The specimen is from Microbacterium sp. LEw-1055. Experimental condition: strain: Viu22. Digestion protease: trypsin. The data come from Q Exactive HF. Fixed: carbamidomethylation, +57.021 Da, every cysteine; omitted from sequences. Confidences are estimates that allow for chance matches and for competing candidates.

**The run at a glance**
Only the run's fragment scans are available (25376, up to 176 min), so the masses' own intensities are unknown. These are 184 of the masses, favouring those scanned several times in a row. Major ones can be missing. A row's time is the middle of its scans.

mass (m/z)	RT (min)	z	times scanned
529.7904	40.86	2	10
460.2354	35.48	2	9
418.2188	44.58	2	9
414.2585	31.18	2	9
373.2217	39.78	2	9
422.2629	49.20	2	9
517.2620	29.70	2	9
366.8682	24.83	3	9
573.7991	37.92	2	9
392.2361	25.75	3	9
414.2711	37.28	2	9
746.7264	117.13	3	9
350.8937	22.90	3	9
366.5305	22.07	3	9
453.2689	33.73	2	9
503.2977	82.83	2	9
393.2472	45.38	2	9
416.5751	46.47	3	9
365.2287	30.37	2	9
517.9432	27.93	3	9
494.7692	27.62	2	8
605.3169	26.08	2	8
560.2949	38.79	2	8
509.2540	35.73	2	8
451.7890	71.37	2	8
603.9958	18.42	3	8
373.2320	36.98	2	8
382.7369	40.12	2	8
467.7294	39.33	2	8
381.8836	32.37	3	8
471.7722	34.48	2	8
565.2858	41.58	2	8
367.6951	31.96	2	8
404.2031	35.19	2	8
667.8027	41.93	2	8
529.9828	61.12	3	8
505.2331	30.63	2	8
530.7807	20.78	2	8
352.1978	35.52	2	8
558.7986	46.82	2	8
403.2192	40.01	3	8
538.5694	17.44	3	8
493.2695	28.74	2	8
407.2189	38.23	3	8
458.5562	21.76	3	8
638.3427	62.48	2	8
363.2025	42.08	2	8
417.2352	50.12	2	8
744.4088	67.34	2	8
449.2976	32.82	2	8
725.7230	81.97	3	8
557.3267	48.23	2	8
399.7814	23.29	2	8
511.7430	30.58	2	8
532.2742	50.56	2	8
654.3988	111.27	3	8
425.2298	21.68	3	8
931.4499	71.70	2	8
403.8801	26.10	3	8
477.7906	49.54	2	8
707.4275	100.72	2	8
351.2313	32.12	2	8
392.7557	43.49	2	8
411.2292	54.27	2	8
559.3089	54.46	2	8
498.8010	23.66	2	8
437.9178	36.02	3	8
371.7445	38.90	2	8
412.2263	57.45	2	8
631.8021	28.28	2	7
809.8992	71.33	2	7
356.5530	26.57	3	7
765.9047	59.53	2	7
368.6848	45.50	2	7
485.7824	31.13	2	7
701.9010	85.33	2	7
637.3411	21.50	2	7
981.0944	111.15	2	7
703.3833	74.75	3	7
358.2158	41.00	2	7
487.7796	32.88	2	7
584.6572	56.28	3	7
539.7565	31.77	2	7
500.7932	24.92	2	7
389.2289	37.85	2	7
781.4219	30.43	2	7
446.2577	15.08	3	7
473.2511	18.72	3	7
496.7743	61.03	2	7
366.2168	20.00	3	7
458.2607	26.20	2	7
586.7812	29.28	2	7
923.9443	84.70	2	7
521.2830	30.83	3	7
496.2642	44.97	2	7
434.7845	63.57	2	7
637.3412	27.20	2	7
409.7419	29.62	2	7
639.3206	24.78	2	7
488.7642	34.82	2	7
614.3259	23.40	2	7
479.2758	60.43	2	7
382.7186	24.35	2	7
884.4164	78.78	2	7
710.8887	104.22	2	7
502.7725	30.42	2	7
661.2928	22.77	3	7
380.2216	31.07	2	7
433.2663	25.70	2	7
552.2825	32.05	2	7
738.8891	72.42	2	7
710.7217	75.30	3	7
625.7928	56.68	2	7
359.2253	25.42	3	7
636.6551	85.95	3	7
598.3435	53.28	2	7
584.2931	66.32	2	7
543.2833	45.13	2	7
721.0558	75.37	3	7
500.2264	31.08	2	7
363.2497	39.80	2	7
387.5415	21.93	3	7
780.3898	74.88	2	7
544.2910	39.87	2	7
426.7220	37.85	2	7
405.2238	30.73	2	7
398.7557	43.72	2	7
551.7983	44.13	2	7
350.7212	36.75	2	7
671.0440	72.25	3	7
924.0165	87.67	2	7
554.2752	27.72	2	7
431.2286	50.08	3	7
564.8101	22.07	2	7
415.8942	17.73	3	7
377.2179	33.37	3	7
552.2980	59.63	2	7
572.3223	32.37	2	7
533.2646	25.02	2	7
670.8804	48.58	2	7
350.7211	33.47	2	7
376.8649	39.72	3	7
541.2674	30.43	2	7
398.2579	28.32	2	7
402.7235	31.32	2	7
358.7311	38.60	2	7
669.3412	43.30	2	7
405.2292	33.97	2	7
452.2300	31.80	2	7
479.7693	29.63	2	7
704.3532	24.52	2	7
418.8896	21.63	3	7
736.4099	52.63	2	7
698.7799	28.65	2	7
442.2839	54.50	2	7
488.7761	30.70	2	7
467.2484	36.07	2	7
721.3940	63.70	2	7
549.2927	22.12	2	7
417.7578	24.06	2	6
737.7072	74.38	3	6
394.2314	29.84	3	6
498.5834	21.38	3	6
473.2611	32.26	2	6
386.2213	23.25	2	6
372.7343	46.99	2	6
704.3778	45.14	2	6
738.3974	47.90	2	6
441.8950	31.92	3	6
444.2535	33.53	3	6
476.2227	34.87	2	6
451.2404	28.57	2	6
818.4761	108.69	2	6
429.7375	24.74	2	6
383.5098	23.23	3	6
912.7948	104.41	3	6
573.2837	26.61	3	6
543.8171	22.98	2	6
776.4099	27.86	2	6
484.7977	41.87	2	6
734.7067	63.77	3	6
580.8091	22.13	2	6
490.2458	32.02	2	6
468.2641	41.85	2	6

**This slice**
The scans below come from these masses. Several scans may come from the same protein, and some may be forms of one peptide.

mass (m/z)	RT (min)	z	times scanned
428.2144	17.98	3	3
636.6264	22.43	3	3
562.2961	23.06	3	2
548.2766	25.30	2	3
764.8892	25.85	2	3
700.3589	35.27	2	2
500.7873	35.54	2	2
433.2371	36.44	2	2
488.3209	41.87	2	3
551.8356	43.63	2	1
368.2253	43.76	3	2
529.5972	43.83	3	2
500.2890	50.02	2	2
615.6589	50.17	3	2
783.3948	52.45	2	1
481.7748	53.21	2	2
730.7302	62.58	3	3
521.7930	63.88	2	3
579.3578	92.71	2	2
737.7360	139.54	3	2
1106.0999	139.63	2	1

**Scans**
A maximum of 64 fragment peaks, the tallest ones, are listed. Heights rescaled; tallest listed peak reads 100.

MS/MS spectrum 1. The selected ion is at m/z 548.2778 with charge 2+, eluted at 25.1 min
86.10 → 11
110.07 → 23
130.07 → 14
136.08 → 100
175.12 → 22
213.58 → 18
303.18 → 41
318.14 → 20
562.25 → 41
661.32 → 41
Identified fragments: {"175.12": "y1 +R", "303.18": "y3 +GA", "562.25": "y6 +GSD", "661.32": "y7 +V", "318.14": "b3-H2O", "136.08": "imm Y"}
Plausible peptides:
* ATYVVGSDGAR 90%

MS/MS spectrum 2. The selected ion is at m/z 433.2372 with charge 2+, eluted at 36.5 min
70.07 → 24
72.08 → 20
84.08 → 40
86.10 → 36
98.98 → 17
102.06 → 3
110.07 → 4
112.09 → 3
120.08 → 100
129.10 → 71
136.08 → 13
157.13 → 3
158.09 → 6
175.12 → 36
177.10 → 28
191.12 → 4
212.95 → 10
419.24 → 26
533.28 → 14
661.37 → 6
Identified fragments: none made
Plausible peptides: no peptide assigned

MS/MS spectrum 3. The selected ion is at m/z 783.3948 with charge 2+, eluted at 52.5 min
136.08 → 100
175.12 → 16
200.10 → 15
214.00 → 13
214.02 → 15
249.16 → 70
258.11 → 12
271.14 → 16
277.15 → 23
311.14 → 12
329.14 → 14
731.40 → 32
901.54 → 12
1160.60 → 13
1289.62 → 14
Identified fragments: {"175.12": "y1 +R", "731.40": "y6", "1160.60": "y11", "1289.62": "y12 +E", "277.15": "b2 +YL", "249.16": "a2", "258.11": "internal EQ", "136.08": "imm Y"}
Plausible peptides:
* YLESGDAVTVEQVR 90%

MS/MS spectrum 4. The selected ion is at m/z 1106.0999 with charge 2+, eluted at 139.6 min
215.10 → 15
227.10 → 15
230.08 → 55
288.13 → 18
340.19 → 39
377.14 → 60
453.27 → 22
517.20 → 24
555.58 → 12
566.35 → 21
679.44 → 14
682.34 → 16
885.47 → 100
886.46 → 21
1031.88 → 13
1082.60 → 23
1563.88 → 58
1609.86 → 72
Identified fragments: {"885.47": "y9", "1563.88": "y15", "230.08": "b2 +ND", "377.14": "b3 +F", "517.20": "b5-H2O", "215.10": "internal VD", "227.10": "internal PE", "340.19": "internal IPE", "453.27": "internal IPEL", "566.35": "internal PELIL", "679.44": "internal PELILL"}
Plausible peptides:
* NDFASIPELILLPAVDVAEGK 60%
* something else 40%

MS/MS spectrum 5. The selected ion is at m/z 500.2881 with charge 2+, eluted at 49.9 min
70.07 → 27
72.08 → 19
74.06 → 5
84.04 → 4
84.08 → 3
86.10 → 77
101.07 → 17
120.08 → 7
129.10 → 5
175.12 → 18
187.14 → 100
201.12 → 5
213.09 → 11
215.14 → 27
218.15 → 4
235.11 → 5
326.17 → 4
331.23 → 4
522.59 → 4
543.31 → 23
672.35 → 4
Identified fragments: {"218.15": "y2 +AK", "331.23": "y3 +I", "543.31": "y5 +PD", "672.35": "y6 +E", "215.14": "b2 +TL", "129.10": "y1-H2O", "201.12": "y2-NH3", "74.06": "a1", "187.14": "a2", "213.09": "internal PD", "326.17": "internal PDI", "70.07": "imm P", "84.04": "imm E-H2O", "84.08": "imm K-NH3", "86.10": "imm L/I"}
Plausible peptides:
* TLIEPDIAK 98%

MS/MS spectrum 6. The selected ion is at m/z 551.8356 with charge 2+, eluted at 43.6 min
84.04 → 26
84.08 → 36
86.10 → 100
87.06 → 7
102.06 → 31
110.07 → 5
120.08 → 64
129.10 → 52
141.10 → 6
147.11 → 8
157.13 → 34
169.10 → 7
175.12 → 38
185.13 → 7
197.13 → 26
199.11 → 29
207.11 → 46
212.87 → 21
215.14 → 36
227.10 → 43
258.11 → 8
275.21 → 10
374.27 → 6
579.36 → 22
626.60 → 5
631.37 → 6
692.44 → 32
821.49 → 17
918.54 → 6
Identified fragments: {"175.12": "y1 +R", "579.36": "y4 +YLK", "692.44": "y5 +L", "821.49": "y6 +E", "918.54": "y7 +P", "185.13": "b2 +IA", "157.13": "a2", "84.04": "imm E-H2O", "84.08": "imm K-NH3", "86.10": "imm L/I", "102.06": "imm E"}
Plausible peptides:
* IAPELYLKR 99%

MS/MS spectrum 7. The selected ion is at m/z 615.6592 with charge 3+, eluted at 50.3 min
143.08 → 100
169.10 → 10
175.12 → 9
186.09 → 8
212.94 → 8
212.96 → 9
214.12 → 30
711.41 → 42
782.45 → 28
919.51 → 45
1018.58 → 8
Identified fragments: {"175.12": "y1 +R", "711.41": "y7", "782.45": "y8 +A", "919.51": "y9 +H", "1018.58": "y10 +V", "143.08": "b2 +AA", "214.12": "b3 +A", "169.10": "internal AP", "186.09": "internal NA"}
Plausible peptides:
* AAAAENADLVHAPATLGPR 90%

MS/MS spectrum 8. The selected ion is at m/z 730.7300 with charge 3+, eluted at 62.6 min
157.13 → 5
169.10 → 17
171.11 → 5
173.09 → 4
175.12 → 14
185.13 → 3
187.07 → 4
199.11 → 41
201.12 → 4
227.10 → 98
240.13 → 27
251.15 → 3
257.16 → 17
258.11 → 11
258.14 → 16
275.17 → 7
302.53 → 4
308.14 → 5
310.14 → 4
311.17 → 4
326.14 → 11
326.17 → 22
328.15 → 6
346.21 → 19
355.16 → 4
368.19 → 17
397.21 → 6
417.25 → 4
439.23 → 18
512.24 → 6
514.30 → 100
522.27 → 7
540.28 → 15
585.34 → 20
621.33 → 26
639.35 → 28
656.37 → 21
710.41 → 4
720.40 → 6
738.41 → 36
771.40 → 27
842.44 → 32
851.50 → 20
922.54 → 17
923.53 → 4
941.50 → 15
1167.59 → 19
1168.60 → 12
Identified fragments: {"275.17": "y2 +QK", "346.21": "y3 +A", "417.25": "y4 +A", "514.30": "y5 +P", "585.34": "y6 +A", "656.37": "y7 +A", "771.40": "y8 +D", "842.44": "y9 +A", "941.50": "y10 +V", "439.23": "b4", "540.28": "b5 +T", "639.35": "b6 +V", "738.41": "b7 +V", "851.50": "b8 +L", "922.54": "b9 +A", "257.16": "y2-H2O", "258.14": "y2-NH3", "308.14": "b3-H2O", "522.27": "b5-H2O", "621.33": "b6-H2O", "311.17": "b6-H2O^2+", "720.40": "b7-H2O", "157.13": "internal LA-CO", "169.10": "internal AP", "171.11": "internal VA", "173.09": "internal AT", "185.13": "internal LA", "187.07": "internal AD", "199.11": "internal TP", "201.12": "internal TV", "227.10": "internal PE", "240.13": "internal AAP", "251.15": "internal HI", "258.11": "internal ADA", "310.14": "internal TPE-H2O", "326.17": "internal PEV", "328.15": "internal TPE", "355.16": "internal DAAP", "368.19": "internal PAAQ", "397.21": "internal PEVA", "512.24": "internal PEVAD"}
Plausible peptides:
* TSHITVVLATPEVADAAPAAQK 99%

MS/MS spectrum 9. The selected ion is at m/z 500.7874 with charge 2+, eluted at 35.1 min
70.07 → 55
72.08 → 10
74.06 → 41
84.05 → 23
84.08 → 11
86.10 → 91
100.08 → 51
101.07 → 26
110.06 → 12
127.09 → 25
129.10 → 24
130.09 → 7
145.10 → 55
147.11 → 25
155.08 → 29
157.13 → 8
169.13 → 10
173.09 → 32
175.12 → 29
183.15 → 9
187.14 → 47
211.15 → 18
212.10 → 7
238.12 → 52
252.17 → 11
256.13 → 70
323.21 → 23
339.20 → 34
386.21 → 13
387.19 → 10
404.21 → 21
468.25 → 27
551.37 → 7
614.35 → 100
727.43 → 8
Identified fragments: {"147.11": "y1 +K", "404.21": "y3 +QE", "614.35": "y5 +PL", "727.43": "y6 +L", "173.09": "b2 +AT", "129.10": "y1-H2O", "130.09": "y1-NH3", "386.21": "y3-H2O", "387.19": "y3-NH3", "155.08": "b2-H2O", "256.13": "b3-H2O", "145.10": "a2", "183.15": "internal LP-CO", "211.15": "internal LP", "339.20": "internal PLQ", "468.25": "internal PLQE", "70.07": "imm P", "74.06": "imm T", "84.05": "imm E-H2O", "84.08": "imm K-NH3", "86.10": "imm L/I", "101.07": "imm Q"}
Plausible peptides:
* ATTLPLQEK 99%

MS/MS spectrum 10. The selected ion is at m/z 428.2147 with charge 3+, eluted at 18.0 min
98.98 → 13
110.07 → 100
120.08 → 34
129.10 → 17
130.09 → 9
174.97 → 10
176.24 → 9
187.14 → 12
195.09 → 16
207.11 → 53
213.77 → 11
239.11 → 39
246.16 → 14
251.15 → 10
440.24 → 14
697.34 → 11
Identified fragments: {"246.16": "y2 +AR", "440.24": "y4 +GH", "697.34": "y7 +DAA", "207.11": "a2", "195.09": "internal GH", "239.11": "internal TH", "251.15": "internal HL", "110.07": "imm H", "120.08": "imm F"}
Plausible peptides:
* SFTHLDAAGHAR 90%

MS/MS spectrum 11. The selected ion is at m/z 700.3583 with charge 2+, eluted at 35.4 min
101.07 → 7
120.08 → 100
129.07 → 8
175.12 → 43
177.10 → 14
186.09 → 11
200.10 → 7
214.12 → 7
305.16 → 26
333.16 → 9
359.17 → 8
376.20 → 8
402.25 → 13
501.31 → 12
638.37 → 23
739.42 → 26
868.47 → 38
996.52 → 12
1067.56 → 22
Identified fragments: {"175.12": "y1 +R", "402.25": "y3 +NI", "501.31": "y4 +V", "638.37": "y5 +H", "739.42": "y6 +T", "868.47": "y7 +E", "996.52": "y8 +Q", "1067.56": "y9 +A", "129.07": "b2 +AG", "186.09": "b3 +G", "333.16": "b4 +F", "101.07": "a2", "305.16": "a4", "200.10": "internal AQ", "120.08": "imm F"}
Plausible peptides:
* AGGFAQETHVNIR 99%

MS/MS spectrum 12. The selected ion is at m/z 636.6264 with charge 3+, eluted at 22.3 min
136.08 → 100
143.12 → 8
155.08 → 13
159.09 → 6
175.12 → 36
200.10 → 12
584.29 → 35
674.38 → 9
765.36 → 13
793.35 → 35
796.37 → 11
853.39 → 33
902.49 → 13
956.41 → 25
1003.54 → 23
Identified fragments: {"175.12": "y1 +R", "584.29": "y5", "796.37": "y7 +PD", "853.39": "y8 +G", "793.35": "b7", "956.41": "b8 +Y", "765.36": "a7", "155.08": "internal GP", "136.08": "imm Y"}
Plausible peptides:
* YRDGDSVYVGPDGQSHR 90%

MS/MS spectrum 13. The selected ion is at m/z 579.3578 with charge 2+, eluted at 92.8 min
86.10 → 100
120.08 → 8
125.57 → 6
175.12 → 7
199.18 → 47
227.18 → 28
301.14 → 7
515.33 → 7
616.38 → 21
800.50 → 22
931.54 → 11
Identified fragments: {"175.12": "y1 +R", "515.33": "y5", "616.38": "y6 +T", "800.50": "y8 +AI", "931.54": "y9 +M", "227.18": "b2 +LL", "199.18": "a2", "86.10": "imm L/I"}
Plausible peptides:
* LLMAITGLGIR 99%

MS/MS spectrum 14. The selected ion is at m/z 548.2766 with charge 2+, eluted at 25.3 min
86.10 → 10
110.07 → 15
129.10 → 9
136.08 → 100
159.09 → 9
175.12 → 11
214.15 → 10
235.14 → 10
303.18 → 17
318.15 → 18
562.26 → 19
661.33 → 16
Same precursor as scan 1 and at about the same time. The peaks in common include scan 1's y1, y3, y6 and y7.
Identified fragments: {"175.12": "y1 +R", "303.18": "y3 +GA", "562.26": "y6 +GSD", "661.33": "y7 +V", "318.15": "b3-H2O", "136.08": "imm Y"}
Plausible peptides:
* ATYVVGSDGAR 90%

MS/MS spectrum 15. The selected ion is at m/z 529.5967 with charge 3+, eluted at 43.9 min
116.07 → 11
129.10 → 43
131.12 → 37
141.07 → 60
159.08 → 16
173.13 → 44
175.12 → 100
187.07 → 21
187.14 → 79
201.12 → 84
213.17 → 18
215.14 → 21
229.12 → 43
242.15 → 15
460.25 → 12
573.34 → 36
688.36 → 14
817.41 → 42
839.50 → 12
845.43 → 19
Identified fragments: none made
Plausible peptides: none found

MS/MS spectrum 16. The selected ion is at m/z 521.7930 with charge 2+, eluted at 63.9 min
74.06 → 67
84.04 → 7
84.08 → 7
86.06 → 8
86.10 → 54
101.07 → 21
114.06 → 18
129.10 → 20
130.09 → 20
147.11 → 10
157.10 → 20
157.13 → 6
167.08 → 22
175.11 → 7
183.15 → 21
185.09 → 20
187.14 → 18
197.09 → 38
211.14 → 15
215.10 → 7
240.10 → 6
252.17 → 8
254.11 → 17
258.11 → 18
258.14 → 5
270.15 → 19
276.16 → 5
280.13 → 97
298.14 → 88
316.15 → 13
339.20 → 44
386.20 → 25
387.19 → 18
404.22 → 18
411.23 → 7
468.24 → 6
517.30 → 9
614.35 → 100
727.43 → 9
Relative to scan 9, this peptide measures about 42.01 Da heavier. Recurring here: that scan's y1, y3, y5 and y6. Moved by the same mass: scan 9's b2 to 215.10.
Identified fragments: {"147.11": "y1 +K", "276.16": "y2 +E", "404.22": "y3 +Q", "517.30": "y4 +L", "614.35": "y5 +P", "727.43": "y6 +L", "114.06": "b1 +(+42.01)-A", "215.10": "b2 +T", "316.15": "b3 +T", "129.10": "y1-H2O", "130.09": "y1-NH3", "258.14": "y2-H2O", "386.20": "y3-H2O", "387.19": "y3-NH3", "197.09": "b2-H2O", "298.14": "b3-H2O", "411.23": "b4-H2O", "86.06": "a1", "183.15": "internal LP-CO", "211.14": "internal LP", "240.10": "internal QE-H2O", "258.11": "internal QE", "339.20": "internal PLQ", "468.24": "internal PLQE", "74.06": "imm T", "84.04": "imm E-H2O", "84.08": "imm K-NH3", "86.10": "imm L/I", "101.07": "imm Q"}
Plausible peptides:
* (+42.01)-ATTLPLQEK 99%

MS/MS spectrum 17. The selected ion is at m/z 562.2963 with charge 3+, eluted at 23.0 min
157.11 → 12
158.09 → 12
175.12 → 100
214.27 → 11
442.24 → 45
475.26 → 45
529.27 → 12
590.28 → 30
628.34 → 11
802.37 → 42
Identified fragments: {"175.12": "y1 +R", "475.26": "y4 +AQT", "590.28": "y5 +D", "802.37": "y7 +PD", "442.24": "b4", "529.27": "b5 +S", "628.34": "b6 +V", "157.11": "y1-H2O", "158.09": "y1-NH3"}
Plausible peptides:
* RIGDSVVRPDDAQTR 99%

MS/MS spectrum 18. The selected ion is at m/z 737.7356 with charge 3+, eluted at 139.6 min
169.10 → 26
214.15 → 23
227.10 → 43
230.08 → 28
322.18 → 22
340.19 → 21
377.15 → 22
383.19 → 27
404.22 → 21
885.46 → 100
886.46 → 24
Identified fragments: {"404.22": "y4", "885.46": "y9", "230.08": "b2 +ND", "377.15": "b3 +F", "169.10": "internal PA", "227.10": "internal PE", "322.18": "internal IPE-H2O", "340.19": "internal IPE", "383.19": "internal PAVD"}
Plausible peptides:
* NDFASIPELILLPAVDVAEGK 60%
* something else 40%

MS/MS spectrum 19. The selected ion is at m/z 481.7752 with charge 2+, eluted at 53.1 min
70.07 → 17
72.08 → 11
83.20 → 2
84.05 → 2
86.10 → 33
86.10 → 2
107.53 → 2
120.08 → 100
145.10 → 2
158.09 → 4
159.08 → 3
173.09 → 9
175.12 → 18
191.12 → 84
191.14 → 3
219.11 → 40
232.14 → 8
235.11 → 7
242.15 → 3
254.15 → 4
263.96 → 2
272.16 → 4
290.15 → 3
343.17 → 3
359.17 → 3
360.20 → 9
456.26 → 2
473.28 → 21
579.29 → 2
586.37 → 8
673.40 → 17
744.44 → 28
Identified fragments: {"175.12": "y1 +R", "232.14": "y2 +G", "360.20": "y3 +Q", "473.28": "y4 +I", "586.37": "y5 +I", "673.40": "y6 +S", "744.44": "y7 +A", "219.11": "b2 +AF", "290.15": "b3 +A", "158.09": "y1-NH3", "343.17": "y3-NH3", "456.26": "y4-NH3", "359.17": "b4-H2O", "191.12": "a2", "159.08": "internal AS", "242.15": "internal IQ", "254.15": "internal ASI-H2O", "272.16": "internal ASI", "84.05": "imm Q-NH3", "86.10": "imm L/I", "120.08": "imm F"}
Plausible peptides:
* AFASIIQGR 99%

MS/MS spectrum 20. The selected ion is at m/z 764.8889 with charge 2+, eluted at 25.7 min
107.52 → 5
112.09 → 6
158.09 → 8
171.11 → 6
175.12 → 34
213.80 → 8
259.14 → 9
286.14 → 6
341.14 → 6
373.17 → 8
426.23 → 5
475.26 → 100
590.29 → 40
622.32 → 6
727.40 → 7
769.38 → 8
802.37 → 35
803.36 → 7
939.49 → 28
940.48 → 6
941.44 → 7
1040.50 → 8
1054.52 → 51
Compared with scan 17, the neutral mass is about 156.10 Da lighter. Recurring here: scan 17's y1, y4, y5 and y7. Moved by the same mass: that scan's b4 to 286.14 (b3 here), b5 to 373.17 (b4 here).
Identified fragments: {"175.12": "y1 +R", "475.26": "y4 +AQT", "590.29": "y5 +D", "802.37": "y7 +PD", "622.32": "y11^2+", "171.11": "b2 +IG", "286.14": "b3 +D", "373.17": "b4 +S", "727.40": "b7 +VVR", "939.49": "b9 +PD", "1054.52": "b10 +D", "158.09": "y1-NH3", "259.14": "y2-NH3", "941.44": "y8-NH3", "112.09": "imm R-NH3"}
Plausible peptides:
* IGDSVVRPDDAQTR 99%

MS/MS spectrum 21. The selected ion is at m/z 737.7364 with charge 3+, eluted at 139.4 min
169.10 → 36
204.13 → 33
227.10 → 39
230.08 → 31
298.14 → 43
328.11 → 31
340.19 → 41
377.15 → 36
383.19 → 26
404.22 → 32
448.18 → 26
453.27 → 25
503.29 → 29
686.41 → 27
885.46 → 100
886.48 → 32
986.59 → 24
Identified fragments: {"204.13": "y2 +GK", "404.22": "y4 +AE", "503.29": "y5 +V", "885.46": "y9", "230.08": "b2 +ND", "377.15": "b3 +F", "448.18": "b4 +A", "169.10": "internal PA", "227.10": "internal PE", "340.19": "internal IPE", "383.19": "internal PAVD", "453.27": "internal IPEL"}
Plausible peptides:
* NDFASIPELILLPAVDVAEGK 90%

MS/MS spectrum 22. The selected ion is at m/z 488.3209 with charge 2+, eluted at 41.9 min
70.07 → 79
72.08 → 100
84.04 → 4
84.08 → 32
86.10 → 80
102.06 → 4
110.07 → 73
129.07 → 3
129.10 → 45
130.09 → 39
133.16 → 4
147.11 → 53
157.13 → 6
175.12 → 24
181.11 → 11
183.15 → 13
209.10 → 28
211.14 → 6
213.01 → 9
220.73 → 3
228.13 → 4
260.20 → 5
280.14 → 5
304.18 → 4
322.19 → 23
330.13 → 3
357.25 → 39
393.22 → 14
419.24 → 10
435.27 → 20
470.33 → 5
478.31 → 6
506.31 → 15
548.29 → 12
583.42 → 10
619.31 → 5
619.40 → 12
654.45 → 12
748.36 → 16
Identified fragments: {"147.11": "y1 +K", "260.20": "y2 +I", "357.25": "y3 +P", "470.33": "y4 +L", "583.42": "y5 +I", "654.45": "y6 +A", "322.19": "b3 +IAH", "393.22": "b4 +A", "506.31": "b5 +I", "619.40": "b6 +L", "129.10": "y1-H2O", "130.09": "y1-NH3", "304.18": "b3-H2O", "157.13": "a2", "478.31": "a5", "181.11": "internal AH-CO", "183.15": "internal LP-CO", "209.10": "internal AH", "211.14": "internal LP", "280.14": "internal AHA", "435.27": "internal HAIL", "70.07": "imm P", "84.08": "imm K-NH3", "86.10": "imm L/I", "110.07": "imm H"}
Plausible peptides:
* IAHAILPIK 50%
* IAHALLPIK 50%
The sequence fits with Ile and with Leu.

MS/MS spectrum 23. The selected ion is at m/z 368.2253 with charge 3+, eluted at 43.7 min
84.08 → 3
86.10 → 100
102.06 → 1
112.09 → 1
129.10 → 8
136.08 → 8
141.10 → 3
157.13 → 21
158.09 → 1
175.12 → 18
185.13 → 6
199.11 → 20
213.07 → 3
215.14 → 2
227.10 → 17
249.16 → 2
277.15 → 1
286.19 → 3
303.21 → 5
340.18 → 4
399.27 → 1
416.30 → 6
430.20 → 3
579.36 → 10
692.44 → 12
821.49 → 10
Same neutral mass as scan 6, at another charge and at about the same time. Shared peaks include scan 6's b2, y1, y4, y5 and y6.
Identified fragments: {"175.12": "y1 +R", "303.21": "y2 +K", "416.30": "y3 +L", "579.36": "y4 +Y", "692.44": "y5 +L", "821.49": "y6 +E", "185.13": "b2 +IA", "158.09": "y1-NH3", "286.19": "y2-NH3", "399.27": "y3-NH3", "157.13": "a2", "199.11": "internal PE-CO", "227.10": "internal PE", "249.16": "internal LY-CO", "277.15": "internal LY", "340.18": "internal PEL", "84.08": "imm K-NH3", "86.10": "imm L/I", "102.06": "imm E", "112.09": "imm R-NH3", "136.08": "imm Y"}
Plausible peptides:
* IAPELYLKR 99%

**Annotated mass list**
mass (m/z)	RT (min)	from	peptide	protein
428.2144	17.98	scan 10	SFTHLDAAGHAR	-
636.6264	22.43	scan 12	YRDGDSVYVGPDGQSHR	-
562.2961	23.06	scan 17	RIGDSVVRPDDAQTR	rpmD
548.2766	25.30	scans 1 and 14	ATYVVGSDGAR	-
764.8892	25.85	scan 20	IGDSVVRPDDAQTR	rpmD
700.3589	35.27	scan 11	AGGFAQETHVNIR	-
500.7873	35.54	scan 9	ATTLPLQEK	Cytochrome c oxidase subunit 1 (A0A147F189)
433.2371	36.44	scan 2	unlabelled	-
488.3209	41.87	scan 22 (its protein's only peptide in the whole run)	IAHAILPIK (I or L uncertain)	Glycerol transporter (A0A4Y3QJ92) (rests on one peptide)
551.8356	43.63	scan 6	IAPELYLKR	a variant or close relative of lysS
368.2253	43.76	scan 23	IAPELYLKR	a variant or close relative of lysS
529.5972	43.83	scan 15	unlabelled	-
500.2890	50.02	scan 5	TLIEPDIAK	-
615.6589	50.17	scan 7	AAAAENADLVHAPATLGPR	-
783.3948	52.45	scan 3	YLESGDAVTVEQVR	-
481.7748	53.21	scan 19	AFASIIQGR	-
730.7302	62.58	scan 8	TSHITVVLATPEVADAAPAAQK	-
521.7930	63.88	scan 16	(+42.01)-ATTLPLQEK	Cytochrome c oxidase subunit 1 (A0A147F189)
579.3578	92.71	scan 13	LLMAITGLGIR	lysS
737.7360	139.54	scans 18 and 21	NDFASIPELILLPAVDVAEGK	-
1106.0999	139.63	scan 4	NDFASIPELILLPAVDVAEGK (uncertain)	-

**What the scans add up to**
- Scans 6, 13 and 23: 2 peptides of Lysine--tRNA ligase (lysS, A0A147EZ76, Microbacterium testaceum) or of its close relatives.
- Scans 17 and 20: 2 peptides of Large ribosomal subunit protein uL30 (rpmD, A0A147F4V7, Microbacterium testaceum). These scans cover residues 31-45 of its 61 residues.